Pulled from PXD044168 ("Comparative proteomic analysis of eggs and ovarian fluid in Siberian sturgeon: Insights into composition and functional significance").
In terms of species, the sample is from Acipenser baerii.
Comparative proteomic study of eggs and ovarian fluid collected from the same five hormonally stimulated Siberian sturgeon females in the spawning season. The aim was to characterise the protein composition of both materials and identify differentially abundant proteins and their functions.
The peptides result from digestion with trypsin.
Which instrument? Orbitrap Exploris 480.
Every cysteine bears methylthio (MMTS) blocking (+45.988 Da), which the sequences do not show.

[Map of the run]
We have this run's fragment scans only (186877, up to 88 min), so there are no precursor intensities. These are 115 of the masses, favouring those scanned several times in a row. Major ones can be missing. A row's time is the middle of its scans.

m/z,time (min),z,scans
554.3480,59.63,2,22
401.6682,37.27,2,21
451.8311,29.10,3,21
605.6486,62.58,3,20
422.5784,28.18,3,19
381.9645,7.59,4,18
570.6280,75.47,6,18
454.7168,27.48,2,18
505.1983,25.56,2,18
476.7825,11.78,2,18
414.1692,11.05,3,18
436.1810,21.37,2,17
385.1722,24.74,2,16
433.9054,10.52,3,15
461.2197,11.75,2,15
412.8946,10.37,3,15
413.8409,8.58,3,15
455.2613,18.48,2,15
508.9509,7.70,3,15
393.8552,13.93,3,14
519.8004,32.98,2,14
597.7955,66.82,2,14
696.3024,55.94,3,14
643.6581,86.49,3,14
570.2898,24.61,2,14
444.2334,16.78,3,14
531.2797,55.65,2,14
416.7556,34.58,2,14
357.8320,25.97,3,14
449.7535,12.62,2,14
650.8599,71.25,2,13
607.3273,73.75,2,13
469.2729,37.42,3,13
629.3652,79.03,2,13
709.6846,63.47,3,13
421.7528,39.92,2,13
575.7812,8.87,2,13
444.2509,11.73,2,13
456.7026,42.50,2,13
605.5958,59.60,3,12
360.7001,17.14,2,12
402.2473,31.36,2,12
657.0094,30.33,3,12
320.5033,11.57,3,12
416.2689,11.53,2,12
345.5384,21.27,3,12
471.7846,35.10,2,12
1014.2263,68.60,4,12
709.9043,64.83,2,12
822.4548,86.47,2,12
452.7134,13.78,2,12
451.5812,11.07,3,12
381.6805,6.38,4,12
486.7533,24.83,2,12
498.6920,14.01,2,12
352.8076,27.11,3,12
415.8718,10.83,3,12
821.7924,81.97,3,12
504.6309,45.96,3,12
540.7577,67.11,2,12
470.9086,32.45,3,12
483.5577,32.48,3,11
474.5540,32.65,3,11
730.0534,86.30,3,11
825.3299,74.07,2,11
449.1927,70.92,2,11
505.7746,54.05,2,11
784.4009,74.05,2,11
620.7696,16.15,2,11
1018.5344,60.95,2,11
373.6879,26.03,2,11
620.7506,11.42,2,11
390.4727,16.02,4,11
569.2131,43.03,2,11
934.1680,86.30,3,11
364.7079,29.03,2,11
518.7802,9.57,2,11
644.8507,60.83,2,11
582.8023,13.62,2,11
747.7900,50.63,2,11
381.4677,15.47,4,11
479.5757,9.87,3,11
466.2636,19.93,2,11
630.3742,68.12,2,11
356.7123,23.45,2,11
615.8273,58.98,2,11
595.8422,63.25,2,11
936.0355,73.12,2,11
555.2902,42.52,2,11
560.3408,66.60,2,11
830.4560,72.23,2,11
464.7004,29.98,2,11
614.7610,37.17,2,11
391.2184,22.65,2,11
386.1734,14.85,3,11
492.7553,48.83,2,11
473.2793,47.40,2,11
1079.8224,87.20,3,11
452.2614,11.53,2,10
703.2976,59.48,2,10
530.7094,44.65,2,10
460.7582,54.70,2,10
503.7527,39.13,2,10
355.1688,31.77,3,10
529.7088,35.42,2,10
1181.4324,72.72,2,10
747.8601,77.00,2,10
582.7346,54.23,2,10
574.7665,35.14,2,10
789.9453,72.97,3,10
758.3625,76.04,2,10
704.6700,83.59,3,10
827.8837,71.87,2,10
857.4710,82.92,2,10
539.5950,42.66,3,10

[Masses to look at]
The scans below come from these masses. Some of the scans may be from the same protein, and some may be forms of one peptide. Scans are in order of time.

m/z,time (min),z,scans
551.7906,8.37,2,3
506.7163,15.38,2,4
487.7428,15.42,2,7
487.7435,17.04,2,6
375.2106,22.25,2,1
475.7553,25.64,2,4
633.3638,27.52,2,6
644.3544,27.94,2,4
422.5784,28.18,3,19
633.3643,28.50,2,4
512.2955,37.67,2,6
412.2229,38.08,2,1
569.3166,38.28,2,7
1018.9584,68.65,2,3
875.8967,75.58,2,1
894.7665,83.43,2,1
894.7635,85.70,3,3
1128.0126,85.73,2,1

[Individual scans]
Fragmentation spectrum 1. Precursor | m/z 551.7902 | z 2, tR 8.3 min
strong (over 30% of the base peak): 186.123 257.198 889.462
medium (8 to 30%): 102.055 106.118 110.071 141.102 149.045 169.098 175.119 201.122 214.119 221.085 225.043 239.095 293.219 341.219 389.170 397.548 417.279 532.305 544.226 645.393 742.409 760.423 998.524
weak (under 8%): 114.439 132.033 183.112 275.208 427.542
Plausible peptides: {"NVEDLDAAKK": "very high"}
Labelled peaks: 889.462 y8; 186.123 a2; 257.198 y2-H2O; 760.423 y7; 214.119 b2; 645.393 y6; 417.279 y4; 532.305 y5; 742.409 y7-H2O; 102.055 E immonium; 275.208 y2

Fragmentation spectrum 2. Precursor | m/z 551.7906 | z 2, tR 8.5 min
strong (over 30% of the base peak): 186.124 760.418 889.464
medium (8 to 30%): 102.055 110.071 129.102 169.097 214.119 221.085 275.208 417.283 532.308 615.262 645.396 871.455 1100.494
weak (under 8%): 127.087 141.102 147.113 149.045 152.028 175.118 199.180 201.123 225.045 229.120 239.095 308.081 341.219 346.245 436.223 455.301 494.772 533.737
The same precursor as scan 1 and at about the same time. Recurring here: scan 1's b2, y2, y4, y5, y6, y7 and y8.
Plausible peptides: {"NVEDLDAAKK": "very high"}
Labelled peaks: 186.124 a2; 889.464 y8; 760.418 y7; 214.119 b2; 129.102 y1-H2O; 645.396 y6; 871.455 y8-H2O; 417.283 y4; 275.208 y2; 532.308 y5; 102.055 E immonium; 494.772 y9^2+; 147.113 y1; 201.123 int. VE-CO; 346.245 y3; 229.120 int. VE

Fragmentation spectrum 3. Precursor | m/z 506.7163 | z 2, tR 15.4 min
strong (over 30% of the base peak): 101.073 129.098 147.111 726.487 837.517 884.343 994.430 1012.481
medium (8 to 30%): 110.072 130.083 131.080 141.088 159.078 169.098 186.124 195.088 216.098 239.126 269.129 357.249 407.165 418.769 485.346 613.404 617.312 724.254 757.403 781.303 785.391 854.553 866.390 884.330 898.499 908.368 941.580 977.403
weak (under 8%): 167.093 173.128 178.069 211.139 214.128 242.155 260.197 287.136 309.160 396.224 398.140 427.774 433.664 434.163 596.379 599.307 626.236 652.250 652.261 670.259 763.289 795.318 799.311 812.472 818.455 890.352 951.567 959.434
Plausible peptides: {"NVEDLDAAK with a calcium ion in place of two protons (+37.947 Da) (unlocalised)": "low"}
Labelled peaks: 147.111 y1; 724.254 b6; 186.124 a2; 781.303 y7-H2O; 799.311 y7; 652.261 y6-H2O; 670.259 y6

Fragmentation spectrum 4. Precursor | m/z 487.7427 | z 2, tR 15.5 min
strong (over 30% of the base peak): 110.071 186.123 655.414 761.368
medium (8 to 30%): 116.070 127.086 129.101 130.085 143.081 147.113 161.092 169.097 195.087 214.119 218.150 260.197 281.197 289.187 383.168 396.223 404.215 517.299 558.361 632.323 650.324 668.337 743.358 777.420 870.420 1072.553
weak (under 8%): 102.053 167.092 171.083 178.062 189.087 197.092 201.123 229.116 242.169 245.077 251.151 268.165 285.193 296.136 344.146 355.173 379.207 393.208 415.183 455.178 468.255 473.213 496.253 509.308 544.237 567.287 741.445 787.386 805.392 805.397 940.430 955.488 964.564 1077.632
Compared with scan 1, the neutral mass is about 128.10 Da lighter. Shared peaks include scan 1's b2. Moved by the same mass: scan 1's y2 to 147.113 (y1 here), y4 to 289.187 (y3 here), y5 to 404.215 (y4 here), y6 to 517.299 (y5 here), y7 to 632.323 (y6 here).
Plausible peptides: {"NVEDLDAAK": "very high"}
Labelled peaks: 186.123 a2; 761.368 y7; 129.101 y1-H2O; 632.323 y6; 147.113 y1; 743.358 y7-H2O; 289.187 y3; 130.085 y1-NH3; 517.299 y5; 404.215 y4; 218.150 y2; 214.119 b2; 344.146 int. VED; 201.123 y2-NH3; 197.092 b2-NH3; 415.183 int. DLDA

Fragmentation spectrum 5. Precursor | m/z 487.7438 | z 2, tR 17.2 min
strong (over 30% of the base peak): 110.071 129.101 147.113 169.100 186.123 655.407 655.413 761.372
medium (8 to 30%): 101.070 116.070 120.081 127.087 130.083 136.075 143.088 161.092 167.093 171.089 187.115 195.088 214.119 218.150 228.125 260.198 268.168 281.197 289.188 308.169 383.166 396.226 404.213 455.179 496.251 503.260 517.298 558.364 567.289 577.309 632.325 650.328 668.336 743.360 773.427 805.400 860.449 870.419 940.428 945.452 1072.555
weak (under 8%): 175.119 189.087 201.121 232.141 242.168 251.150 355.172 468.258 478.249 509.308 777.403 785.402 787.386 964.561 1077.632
The same precursor as scan 4, but 2 min later. Recurring here: scan 4's b2, y1, y2, y3, y4, y5, y6 and y7.
Plausible peptides: {"NVEDLDAAK": "very high"}
Labelled peaks: 186.123 a2; 761.372 y7; 129.101 y1-H2O; 147.113 y1; 632.325 y6; 743.360 y7-H2O; 404.213 y4; 289.188 y3; 517.298 y5; 214.119 b2; 218.150 y2; 860.449 y8; 201.121 y2-NH3

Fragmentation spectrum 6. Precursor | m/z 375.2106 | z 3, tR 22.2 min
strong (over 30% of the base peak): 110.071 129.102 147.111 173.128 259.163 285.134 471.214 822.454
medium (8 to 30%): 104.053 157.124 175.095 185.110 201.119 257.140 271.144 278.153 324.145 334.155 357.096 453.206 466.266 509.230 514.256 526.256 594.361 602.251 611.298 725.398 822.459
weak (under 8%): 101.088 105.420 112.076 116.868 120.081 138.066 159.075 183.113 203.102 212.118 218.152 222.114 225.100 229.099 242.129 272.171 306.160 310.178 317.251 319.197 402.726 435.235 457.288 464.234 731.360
Plausible peptides: {"TTVPMKFTAK": "very high"}
Labelled peaks: 129.102 y1-H2O; 147.111 y1; 822.454 y7; 104.053 M immonium; 725.398 y6; 594.361 y5; 466.266 y4; 120.081 F immonium; 203.102 b2; 218.152 y2; 402.726 y7-H2O^2+; 319.197 y3

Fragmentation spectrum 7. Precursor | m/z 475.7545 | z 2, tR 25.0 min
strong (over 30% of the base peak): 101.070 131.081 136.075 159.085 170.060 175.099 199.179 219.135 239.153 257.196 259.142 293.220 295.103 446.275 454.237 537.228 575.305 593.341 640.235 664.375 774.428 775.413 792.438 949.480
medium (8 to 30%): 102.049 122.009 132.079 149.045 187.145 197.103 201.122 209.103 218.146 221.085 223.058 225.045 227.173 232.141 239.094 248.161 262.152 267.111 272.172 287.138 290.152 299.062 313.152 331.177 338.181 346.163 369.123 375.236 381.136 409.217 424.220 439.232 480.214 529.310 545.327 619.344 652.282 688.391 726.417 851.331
Plausible peptides: {"SAQAFAISR": "very high"}
Labelled peaks: 664.375 y6; 593.341 y5; 101.070 Q immonium; 131.081 a2; 259.142 a3; 792.438 y7; 446.275 y4; 774.428 y7-H2O; 775.413 y7-NH3; 375.236 y3; 262.152 y2; 287.138 b3; 290.152 int. AFA

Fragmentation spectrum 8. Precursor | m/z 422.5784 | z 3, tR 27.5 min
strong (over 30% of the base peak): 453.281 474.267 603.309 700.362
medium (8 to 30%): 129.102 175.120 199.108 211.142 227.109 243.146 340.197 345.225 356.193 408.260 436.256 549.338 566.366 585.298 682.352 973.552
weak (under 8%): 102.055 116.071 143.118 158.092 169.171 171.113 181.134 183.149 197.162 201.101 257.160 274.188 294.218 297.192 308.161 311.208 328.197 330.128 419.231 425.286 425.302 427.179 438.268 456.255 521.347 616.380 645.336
Plausible peptides: {"KNPLLPEEAVR": "very high"}
Labelled peaks: 700.362 y6; 603.309 y5; 474.267 y4; 453.281 b4; 175.120 y1; 345.225 y3; 436.256 b4-NH3; 566.366 b5; 211.142 int. PL; 585.298 y5-H2O; 682.352 y6-H2O; 549.338 b5-NH3; 243.146 b2; 340.197 b3; 183.149 int. PL-CO; 158.092 y1-NH3; 425.286 a4; 456.255 y4-H2O; 257.160 y2-NH3; 438.268 int. NPLL; 427.179 int. PEEA; 274.188 y2; 102.055 E immonium; 328.197 y3-NH3; 143.118 int. AV-CO; 171.113 int. AV; 330.128 int. EEA

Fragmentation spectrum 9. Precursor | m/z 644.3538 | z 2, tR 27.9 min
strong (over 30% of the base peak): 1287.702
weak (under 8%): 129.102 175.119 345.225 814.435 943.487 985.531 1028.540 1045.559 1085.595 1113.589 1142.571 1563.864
Plausible peptides: {"KNPLLPEEAVR and a sodium ion in place of a proton (+21.982 Da), position not fixed by the fragments": "low"}
Labelled peaks: 1287.702 parent; 1142.571 y10-NH3; 175.119 y1; 1045.559 y9; 1085.595 a10; 1113.589 b10; 814.435 b7; 1028.540 y9-NH3; 345.225 y3; 943.487 b8

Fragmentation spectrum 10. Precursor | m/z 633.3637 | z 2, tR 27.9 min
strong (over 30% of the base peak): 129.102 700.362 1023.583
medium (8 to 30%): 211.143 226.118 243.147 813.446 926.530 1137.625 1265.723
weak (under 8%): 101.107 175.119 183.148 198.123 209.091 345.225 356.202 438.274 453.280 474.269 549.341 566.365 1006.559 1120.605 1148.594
The same neutral mass as scan 8, in a different charge state and at about the same time. Recurring here: scan 8's b2, b4, b5, y1, y3, y4 and y6.
Plausible peptides: {"KNPLLPEEAVR": "very high"}
Labelled peaks: 1023.583 y9; 700.362 y6; 813.446 y7; 1137.625 y10; 211.143 int. PL; 226.118 b2-NH3; 1265.723 parent; 243.147 b2; 926.530 y8; 183.148 int. PL-CO; 175.119 y1; 566.365 b5; 474.269 y4; 549.341 b5-NH3; 101.107 a1; 345.225 y3; 438.274 int. NPLL; 453.280 b4; 1120.605 y10-NH3; 1006.559 y9-NH3

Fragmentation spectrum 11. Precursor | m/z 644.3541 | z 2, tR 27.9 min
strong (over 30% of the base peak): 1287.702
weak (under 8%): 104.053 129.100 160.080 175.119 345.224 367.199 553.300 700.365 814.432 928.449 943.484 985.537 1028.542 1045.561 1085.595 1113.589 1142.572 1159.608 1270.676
Compared with scan 10, this peptide measures about 21.98 Da heavier. Recurring here: scan 10's y1 and y3. Shifted by that mass: scan 10's y9 to 1045.561, y10 to 1159.608.
Plausible peptides: {"KNPLLPEEAVR with a sodium ion in place of a proton (+21.982 Da); the site is not settled": "high"}
Labelled peaks: 1287.702 parent; 175.119 y1; 1142.572 y10-NH3; 1045.561 y9; 1085.595 a10; 1113.589 b10; 814.432 b7; 1028.542 y9-NH3; 345.224 y3; 1159.608 y10; 943.484 b8

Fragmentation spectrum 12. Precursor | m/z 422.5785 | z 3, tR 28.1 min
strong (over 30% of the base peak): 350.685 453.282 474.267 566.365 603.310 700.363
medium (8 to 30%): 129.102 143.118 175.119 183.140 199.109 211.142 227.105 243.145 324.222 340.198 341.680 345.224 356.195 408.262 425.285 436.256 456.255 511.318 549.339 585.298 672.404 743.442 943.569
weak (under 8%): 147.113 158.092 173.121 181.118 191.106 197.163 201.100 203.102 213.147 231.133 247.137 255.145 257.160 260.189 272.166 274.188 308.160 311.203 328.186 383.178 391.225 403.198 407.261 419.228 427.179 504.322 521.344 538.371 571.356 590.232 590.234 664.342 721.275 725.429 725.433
Same precursor as scan 8. Recurring here: that scan's b4, b5, y1, y2, y3, y4, y5 and y6.
Plausible peptides: {"KNPLLPEEAVR": "very high"}
Labelled peaks: 700.363 y6; 603.310 y5; 474.267 y4; 350.685 y6^2+; 453.282 b4; 566.365 b5; 175.119 y1; 345.224 y3; 436.256 b4-NH3; 585.298 y5-H2O; 199.109 int. PE-CO; 211.142 int. PL; 227.105 int. PE; 549.339 b5-NH3; 243.145 b2; 341.680 y6-H2O^2+; 340.198 b3; 425.285 a4; 456.255 y4-H2O; 427.179 int. PEEA; 257.160 y2-NH3; 274.188 y2; 158.092 y1-NH3; 538.371 a5

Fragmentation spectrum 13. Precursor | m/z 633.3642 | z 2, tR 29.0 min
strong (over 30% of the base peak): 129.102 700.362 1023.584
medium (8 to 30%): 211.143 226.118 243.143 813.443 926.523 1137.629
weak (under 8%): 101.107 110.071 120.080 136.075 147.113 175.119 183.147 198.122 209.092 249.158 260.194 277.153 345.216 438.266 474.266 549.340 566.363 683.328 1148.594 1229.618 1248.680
The same neutral mass as scan 12, at another charge. The peaks in common include that scan's b2, b5, y1, y4 and y6.
Plausible peptides: {"KNPLLPEEAVR": "very high"}
Labelled peaks: 1023.584 y9; 700.362 y6; 813.443 y7; 1137.629 y10; 211.143 int. PL; 226.118 b2-NH3; 926.523 y8; 243.143 b2; 183.147 int. PL-CO; 175.119 y1; 549.340 b5-NH3; 566.363 b5; 101.107 a1; 683.328 y6-NH3; 474.266 y4; 438.266 int. NPLL

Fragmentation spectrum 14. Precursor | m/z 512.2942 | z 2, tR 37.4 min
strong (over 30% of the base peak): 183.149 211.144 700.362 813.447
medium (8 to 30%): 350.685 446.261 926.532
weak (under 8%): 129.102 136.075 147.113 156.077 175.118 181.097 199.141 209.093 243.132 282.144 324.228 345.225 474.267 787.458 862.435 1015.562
Against scan 10, this peptide measures about 242.14 Da lighter. Recurring here: scan 10's y1, y3, y4, y6, y7 and y8. Moved by the same mass: scan 10's b4 to 211.144 (b2 here), b5 to 324.228 (b3 here).
Plausible peptides: {"PLLPEEAVR": "very high"}
Labelled peaks: 700.362 y6; 211.144 b2; 183.149 a2; 813.447 y7; 926.532 y8; 350.685 y6^2+; 474.267 y4; 324.228 b3; 175.118 y1; 345.225 y3

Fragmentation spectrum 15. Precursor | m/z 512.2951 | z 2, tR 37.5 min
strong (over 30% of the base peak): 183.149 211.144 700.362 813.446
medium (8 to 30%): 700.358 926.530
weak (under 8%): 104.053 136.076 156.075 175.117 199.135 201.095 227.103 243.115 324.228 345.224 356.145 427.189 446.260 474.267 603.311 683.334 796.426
Same precursor as scan 14 and at about the same time. Shared peaks include scan 14's b2, b3, y1, y3, y4, y6, y7 and y8.
Plausible peptides: {"PLLPEEAVR": "very high"}
Labelled peaks: 700.362 y6; 211.144 b2; 183.149 a2; 813.446 y7; 926.530 y8; 474.267 y4; 175.117 y1; 324.228 b3; 603.311 y5; 345.224 y3; 683.334 y6-NH3; 796.426 y7-NH3; 356.145 int. PEE; 227.103 int. PE

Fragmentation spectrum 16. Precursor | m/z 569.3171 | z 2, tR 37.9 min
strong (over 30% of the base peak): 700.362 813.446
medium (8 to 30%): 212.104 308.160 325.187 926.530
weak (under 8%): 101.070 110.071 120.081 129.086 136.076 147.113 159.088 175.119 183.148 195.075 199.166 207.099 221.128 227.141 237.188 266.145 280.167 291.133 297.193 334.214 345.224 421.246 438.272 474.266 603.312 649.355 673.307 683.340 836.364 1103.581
Compared with scan 15, the neutral mass is about 114.04 Da heavier. Shared peaks include that scan's y1, y3, y4, y5, y6, y7 and y8. Moved by the same mass: scan 15's b2 to 325.187 (b3 here), b3 to 438.272 (b4 here).
Plausible peptides: {"NPLLPEEAVR": "very high"}
Labelled peaks: 700.362 y6; 813.446 y7; 325.187 b3; 308.160 b3-NH3; 212.104 b2; 926.530 y8; 474.266 y4; 175.119 y1; 195.075 b2-NH3; 603.312 y5; 421.246 b4-NH3; 683.340 y6-NH3; 438.272 b4; 345.224 y3; 297.193 a3

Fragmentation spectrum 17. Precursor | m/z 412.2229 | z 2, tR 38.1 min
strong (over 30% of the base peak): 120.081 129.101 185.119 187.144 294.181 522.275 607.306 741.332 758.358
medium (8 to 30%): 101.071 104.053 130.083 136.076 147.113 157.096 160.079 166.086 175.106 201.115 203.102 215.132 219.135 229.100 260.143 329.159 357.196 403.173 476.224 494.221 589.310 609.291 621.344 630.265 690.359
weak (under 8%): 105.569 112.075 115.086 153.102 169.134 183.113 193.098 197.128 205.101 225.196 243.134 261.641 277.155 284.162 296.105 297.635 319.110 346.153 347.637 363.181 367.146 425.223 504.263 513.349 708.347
Against scan 6, this peptide measures about 300.18 Da lighter. The peaks in common include scan 6's b2. Shifted by that mass: scan 6's y4 to 166.086 (y1 here), y5 to 294.181 (y2 here), y6 to 425.223 (y3 here), y7 to 522.275 (y4 here).
Plausible peptides: {"TTVPMKF": "very high"}
Labelled peaks: 294.181 y2; 120.081 F immonium; 522.275 y4; 175.106 a2; 203.102 b2; 104.053 M immonium; 621.344 y5; 166.086 y1; 357.196 int. PMK; 425.223 y3; 277.155 y2-NH3; 284.162 b3-H2O; 504.263 y4-H2O; 261.641 y4^2+

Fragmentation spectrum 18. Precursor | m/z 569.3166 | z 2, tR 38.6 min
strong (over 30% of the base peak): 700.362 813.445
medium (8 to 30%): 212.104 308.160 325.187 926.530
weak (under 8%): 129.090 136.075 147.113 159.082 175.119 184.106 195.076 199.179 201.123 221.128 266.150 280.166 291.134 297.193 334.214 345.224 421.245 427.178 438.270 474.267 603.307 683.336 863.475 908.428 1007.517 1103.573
Same precursor as scan 16. Shared peaks include that scan's b4, y1, y3, y4, y5, y6, y7 and y8.
Plausible peptides: {"NPLLPEEAVR": "very high"}
Labelled peaks: 700.362 y6; 813.445 y7; 325.187 b3; 308.160 b3-NH3; 212.104 b2; 926.530 y8; 175.119 y1; 474.267 y4; 603.307 y5; 345.224 y3; 195.076 b2-NH3; 421.245 b4-NH3; 683.336 y6-NH3; 184.106 a2; 438.270 b4; 427.178 int. PEEA; 297.193 a3

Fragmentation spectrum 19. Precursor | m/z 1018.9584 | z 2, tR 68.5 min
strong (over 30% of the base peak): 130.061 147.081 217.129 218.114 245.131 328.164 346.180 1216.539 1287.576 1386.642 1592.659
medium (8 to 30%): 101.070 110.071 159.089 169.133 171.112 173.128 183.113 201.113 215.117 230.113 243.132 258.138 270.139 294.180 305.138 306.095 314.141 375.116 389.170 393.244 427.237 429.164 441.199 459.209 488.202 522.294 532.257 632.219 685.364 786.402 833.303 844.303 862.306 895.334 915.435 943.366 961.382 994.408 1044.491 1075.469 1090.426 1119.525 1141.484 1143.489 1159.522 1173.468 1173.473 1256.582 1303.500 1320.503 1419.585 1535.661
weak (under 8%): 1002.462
Plausible peptides: {"IESEPCQQETEVLSLSAQ": "high"}
Labelled peaks: 218.114 y2; 961.382 b8; 1320.503 b11; 1303.500 b11-NH3; 1419.585 b12; 243.132 b2; 459.209 b4; 101.070 Q immonium; 1090.426 b9; 833.303 b7; 943.366 b8-H2O; 1173.468 b10-H2O; 441.199 b4-H2O

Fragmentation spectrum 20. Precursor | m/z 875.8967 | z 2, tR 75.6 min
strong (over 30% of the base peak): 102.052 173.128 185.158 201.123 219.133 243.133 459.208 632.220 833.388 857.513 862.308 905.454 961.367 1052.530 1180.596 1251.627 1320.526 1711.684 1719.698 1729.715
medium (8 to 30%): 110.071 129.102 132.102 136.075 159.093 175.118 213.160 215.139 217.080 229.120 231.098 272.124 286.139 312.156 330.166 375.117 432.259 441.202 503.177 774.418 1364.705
Compared with scan 19, this peptide measures about 286.12 Da lighter. Recurring here: that scan's b2, b4, b8 and b11.
Plausible peptides: {"IESEPCQQETEVLSL": "very high"}
Labelled peaks: 219.133 y2; 201.123 y2-H2O; 961.367 b8; 243.133 b2; 459.208 b4; 632.220 int. PCQQE; 1320.526 b11; 330.166 b3; 132.102 y1; 503.177 int. PCQQ; 375.117 int. PCQ; 441.202 b4-H2O; 215.139 a2; 312.156 b3-H2O

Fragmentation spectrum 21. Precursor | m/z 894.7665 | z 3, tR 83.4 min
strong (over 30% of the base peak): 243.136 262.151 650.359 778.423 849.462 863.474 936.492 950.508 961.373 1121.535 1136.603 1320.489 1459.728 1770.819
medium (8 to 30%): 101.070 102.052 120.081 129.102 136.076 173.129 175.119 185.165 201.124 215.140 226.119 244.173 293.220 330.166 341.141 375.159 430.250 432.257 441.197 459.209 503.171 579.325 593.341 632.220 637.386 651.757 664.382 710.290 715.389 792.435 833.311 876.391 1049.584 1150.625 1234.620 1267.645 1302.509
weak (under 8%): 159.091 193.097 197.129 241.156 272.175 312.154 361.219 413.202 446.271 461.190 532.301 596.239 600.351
Relative to scan 19, the neutral mass is about 645.38 Da heavier. The peaks in common include that scan's b2, b4, b7, b8 and b11. Shifted by that mass: that scan's y2 to 863.474 (y8 here).
Plausible peptides: {"IESEPCQQETEVLSLSAQAFAISR": "very high"}
Labelled peaks: 950.508 y9; 863.474 y8; 961.373 b8; 243.136 b2; 1320.489 b11; 262.151 y2; 1150.625 y11; 664.382 y6; 459.209 b4; 792.435 y7; 1302.509 b11-H2O; 175.119 y1; 330.166 b3; 101.070 Q immonium; 215.140 a2; 201.124 int. LS; 120.081 F immonium; 173.129 int. LS-CO; 593.341 y5; 441.197 b4-H2O; 632.220 int. PCQQE; 833.311 b7; 503.171 int. PCQQ; 446.271 y4; 312.154 b3-H2O; 532.301 y10^2+

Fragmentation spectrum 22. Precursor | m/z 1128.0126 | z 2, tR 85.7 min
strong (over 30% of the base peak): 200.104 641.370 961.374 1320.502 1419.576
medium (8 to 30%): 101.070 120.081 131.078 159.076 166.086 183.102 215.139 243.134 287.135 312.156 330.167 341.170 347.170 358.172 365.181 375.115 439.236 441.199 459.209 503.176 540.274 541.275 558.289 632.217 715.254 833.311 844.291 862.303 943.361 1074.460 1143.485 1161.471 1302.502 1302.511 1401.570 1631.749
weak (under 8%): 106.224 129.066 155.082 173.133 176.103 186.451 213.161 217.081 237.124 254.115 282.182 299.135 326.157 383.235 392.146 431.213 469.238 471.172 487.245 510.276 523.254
Relative to scan 19, this peptide measures about 218.11 Da heavier. The peaks in common include scan 19's b2, b4, b7, b8, b11 and b12.
Plausible peptides: {"IESEPCQQETEVLSLSAQAF": "very high"}
Labelled peaks: 961.374 b8; 1320.502 b11; 1419.576 b12; 166.086 y1; 459.209 b4; 287.135 int. SAQ; 243.134 b2; 632.217 int. PCQQE; 347.170 y3-H2O; 101.070 Q immonium; 358.172 int. SAQA; 375.115 int. PCQ; 943.361 b8-H2O; 1302.502 b11-H2O; 365.181 y3; 1401.570 b12-H2O; 833.311 b7; 503.176 int. PCQQ; 441.199 b4-H2O; 330.167 b3; 215.139 a2; 120.081 F immonium; 312.156 b3-H2O; 237.124 y2; 523.254 y5; 431.213 a4

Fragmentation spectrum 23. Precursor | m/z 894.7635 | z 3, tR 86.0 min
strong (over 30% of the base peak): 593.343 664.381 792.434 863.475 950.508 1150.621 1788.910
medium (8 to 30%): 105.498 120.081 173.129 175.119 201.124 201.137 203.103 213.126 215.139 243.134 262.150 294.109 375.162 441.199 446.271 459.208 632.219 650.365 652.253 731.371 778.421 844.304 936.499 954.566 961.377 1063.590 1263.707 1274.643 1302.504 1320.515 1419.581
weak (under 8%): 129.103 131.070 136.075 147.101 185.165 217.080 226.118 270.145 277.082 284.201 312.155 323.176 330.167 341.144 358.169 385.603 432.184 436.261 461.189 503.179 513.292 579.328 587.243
Same precursor as scan 21, but 3 min later. Shared peaks include that scan's y2, y4, y5, y6, y7, y8, y9 and y11.
Plausible peptides: {"IESEPCQQETEVLSLSAQAFAISR": "very high"}
Labelled peaks: 950.508 y9; 1150.621 y11; 863.475 y8; 792.434 y7; 664.381 y6; 593.343 y5; 1320.515 b11; 243.134 b2; 1263.707 y12; 1063.590 y10; 961.377 b8; 262.150 y2; 446.271 y4; 459.208 b4; 632.219 int. PCQQE; 1302.504 b11-H2O; 441.199 b4-H2O; 215.139 a2; 1419.581 b12; 120.081 F immonium; 175.119 y1; 201.124 int. LS; 173.129 int. LS-CO; 503.179 int. PCQQ; 330.167 b3; 312.155 b3-H2O; 217.080 int. ES

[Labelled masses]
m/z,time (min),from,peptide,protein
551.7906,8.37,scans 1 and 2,NVEDLDAAKK,Vitellogenin (E1AW13)
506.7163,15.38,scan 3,"NVEDLDAAK and a calcium ion in place of two protons (+37.947 Da), position not fixed by the fragments (only a guess)","Vitellogenin (E1AW13), if the peptide is right"
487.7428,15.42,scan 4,NVEDLDAAK,Vitellogenin (E1AW13)
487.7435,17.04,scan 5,NVEDLDAAK,Vitellogenin (E1AW13)
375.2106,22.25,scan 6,TTVPMKFTAK,Vitellogenin (E1AW13)
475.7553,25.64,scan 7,SAQAFAISR,Vitellogenin (E1AW13)
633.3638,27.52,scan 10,KNPLLPEEAVR,Vitellogenin (E1AW13)
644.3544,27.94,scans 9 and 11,KNPLLPEEAVR with a sodium ion in place of a proton (+21.982 Da); the site is not settled,Vitellogenin (E1AW13)
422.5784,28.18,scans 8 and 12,KNPLLPEEAVR,Vitellogenin (E1AW13)
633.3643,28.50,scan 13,KNPLLPEEAVR,Vitellogenin (E1AW13)
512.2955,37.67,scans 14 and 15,PLLPEEAVR,Vitellogenin (E1AW13)
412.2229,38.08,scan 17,TTVPMKF,Vitellogenin (E1AW13)
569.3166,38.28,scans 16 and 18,NPLLPEEAVR,Vitellogenin (E1AW13)
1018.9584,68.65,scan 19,IESEPCQQETEVLSLSAQ,Vitellogenin (E1AW13)
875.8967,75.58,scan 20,IESEPCQQETEVLSL,Vitellogenin (E1AW13)
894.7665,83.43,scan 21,IESEPCQQETEVLSLSAQAFAISR,Vitellogenin (E1AW13)
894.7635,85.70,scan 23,IESEPCQQETEVLSLSAQAFAISR,Vitellogenin (E1AW13)
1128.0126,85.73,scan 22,IESEPCQQETEVLSLSAQAF,Vitellogenin (E1AW13)

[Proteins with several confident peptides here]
- Scans 1, 2, 4, 5, 6, 7, 8, 10, 11, 12, 13, 14, 15, 16, 17, 18, 19, 20, 21, 22 and 23: 12 peptides of Vitellogenin (E1AW13, Acipenser baerii). These scans cover residues 861-870 and 880-923 of its 1669 residues. Scans 3 and 9 may belong here too.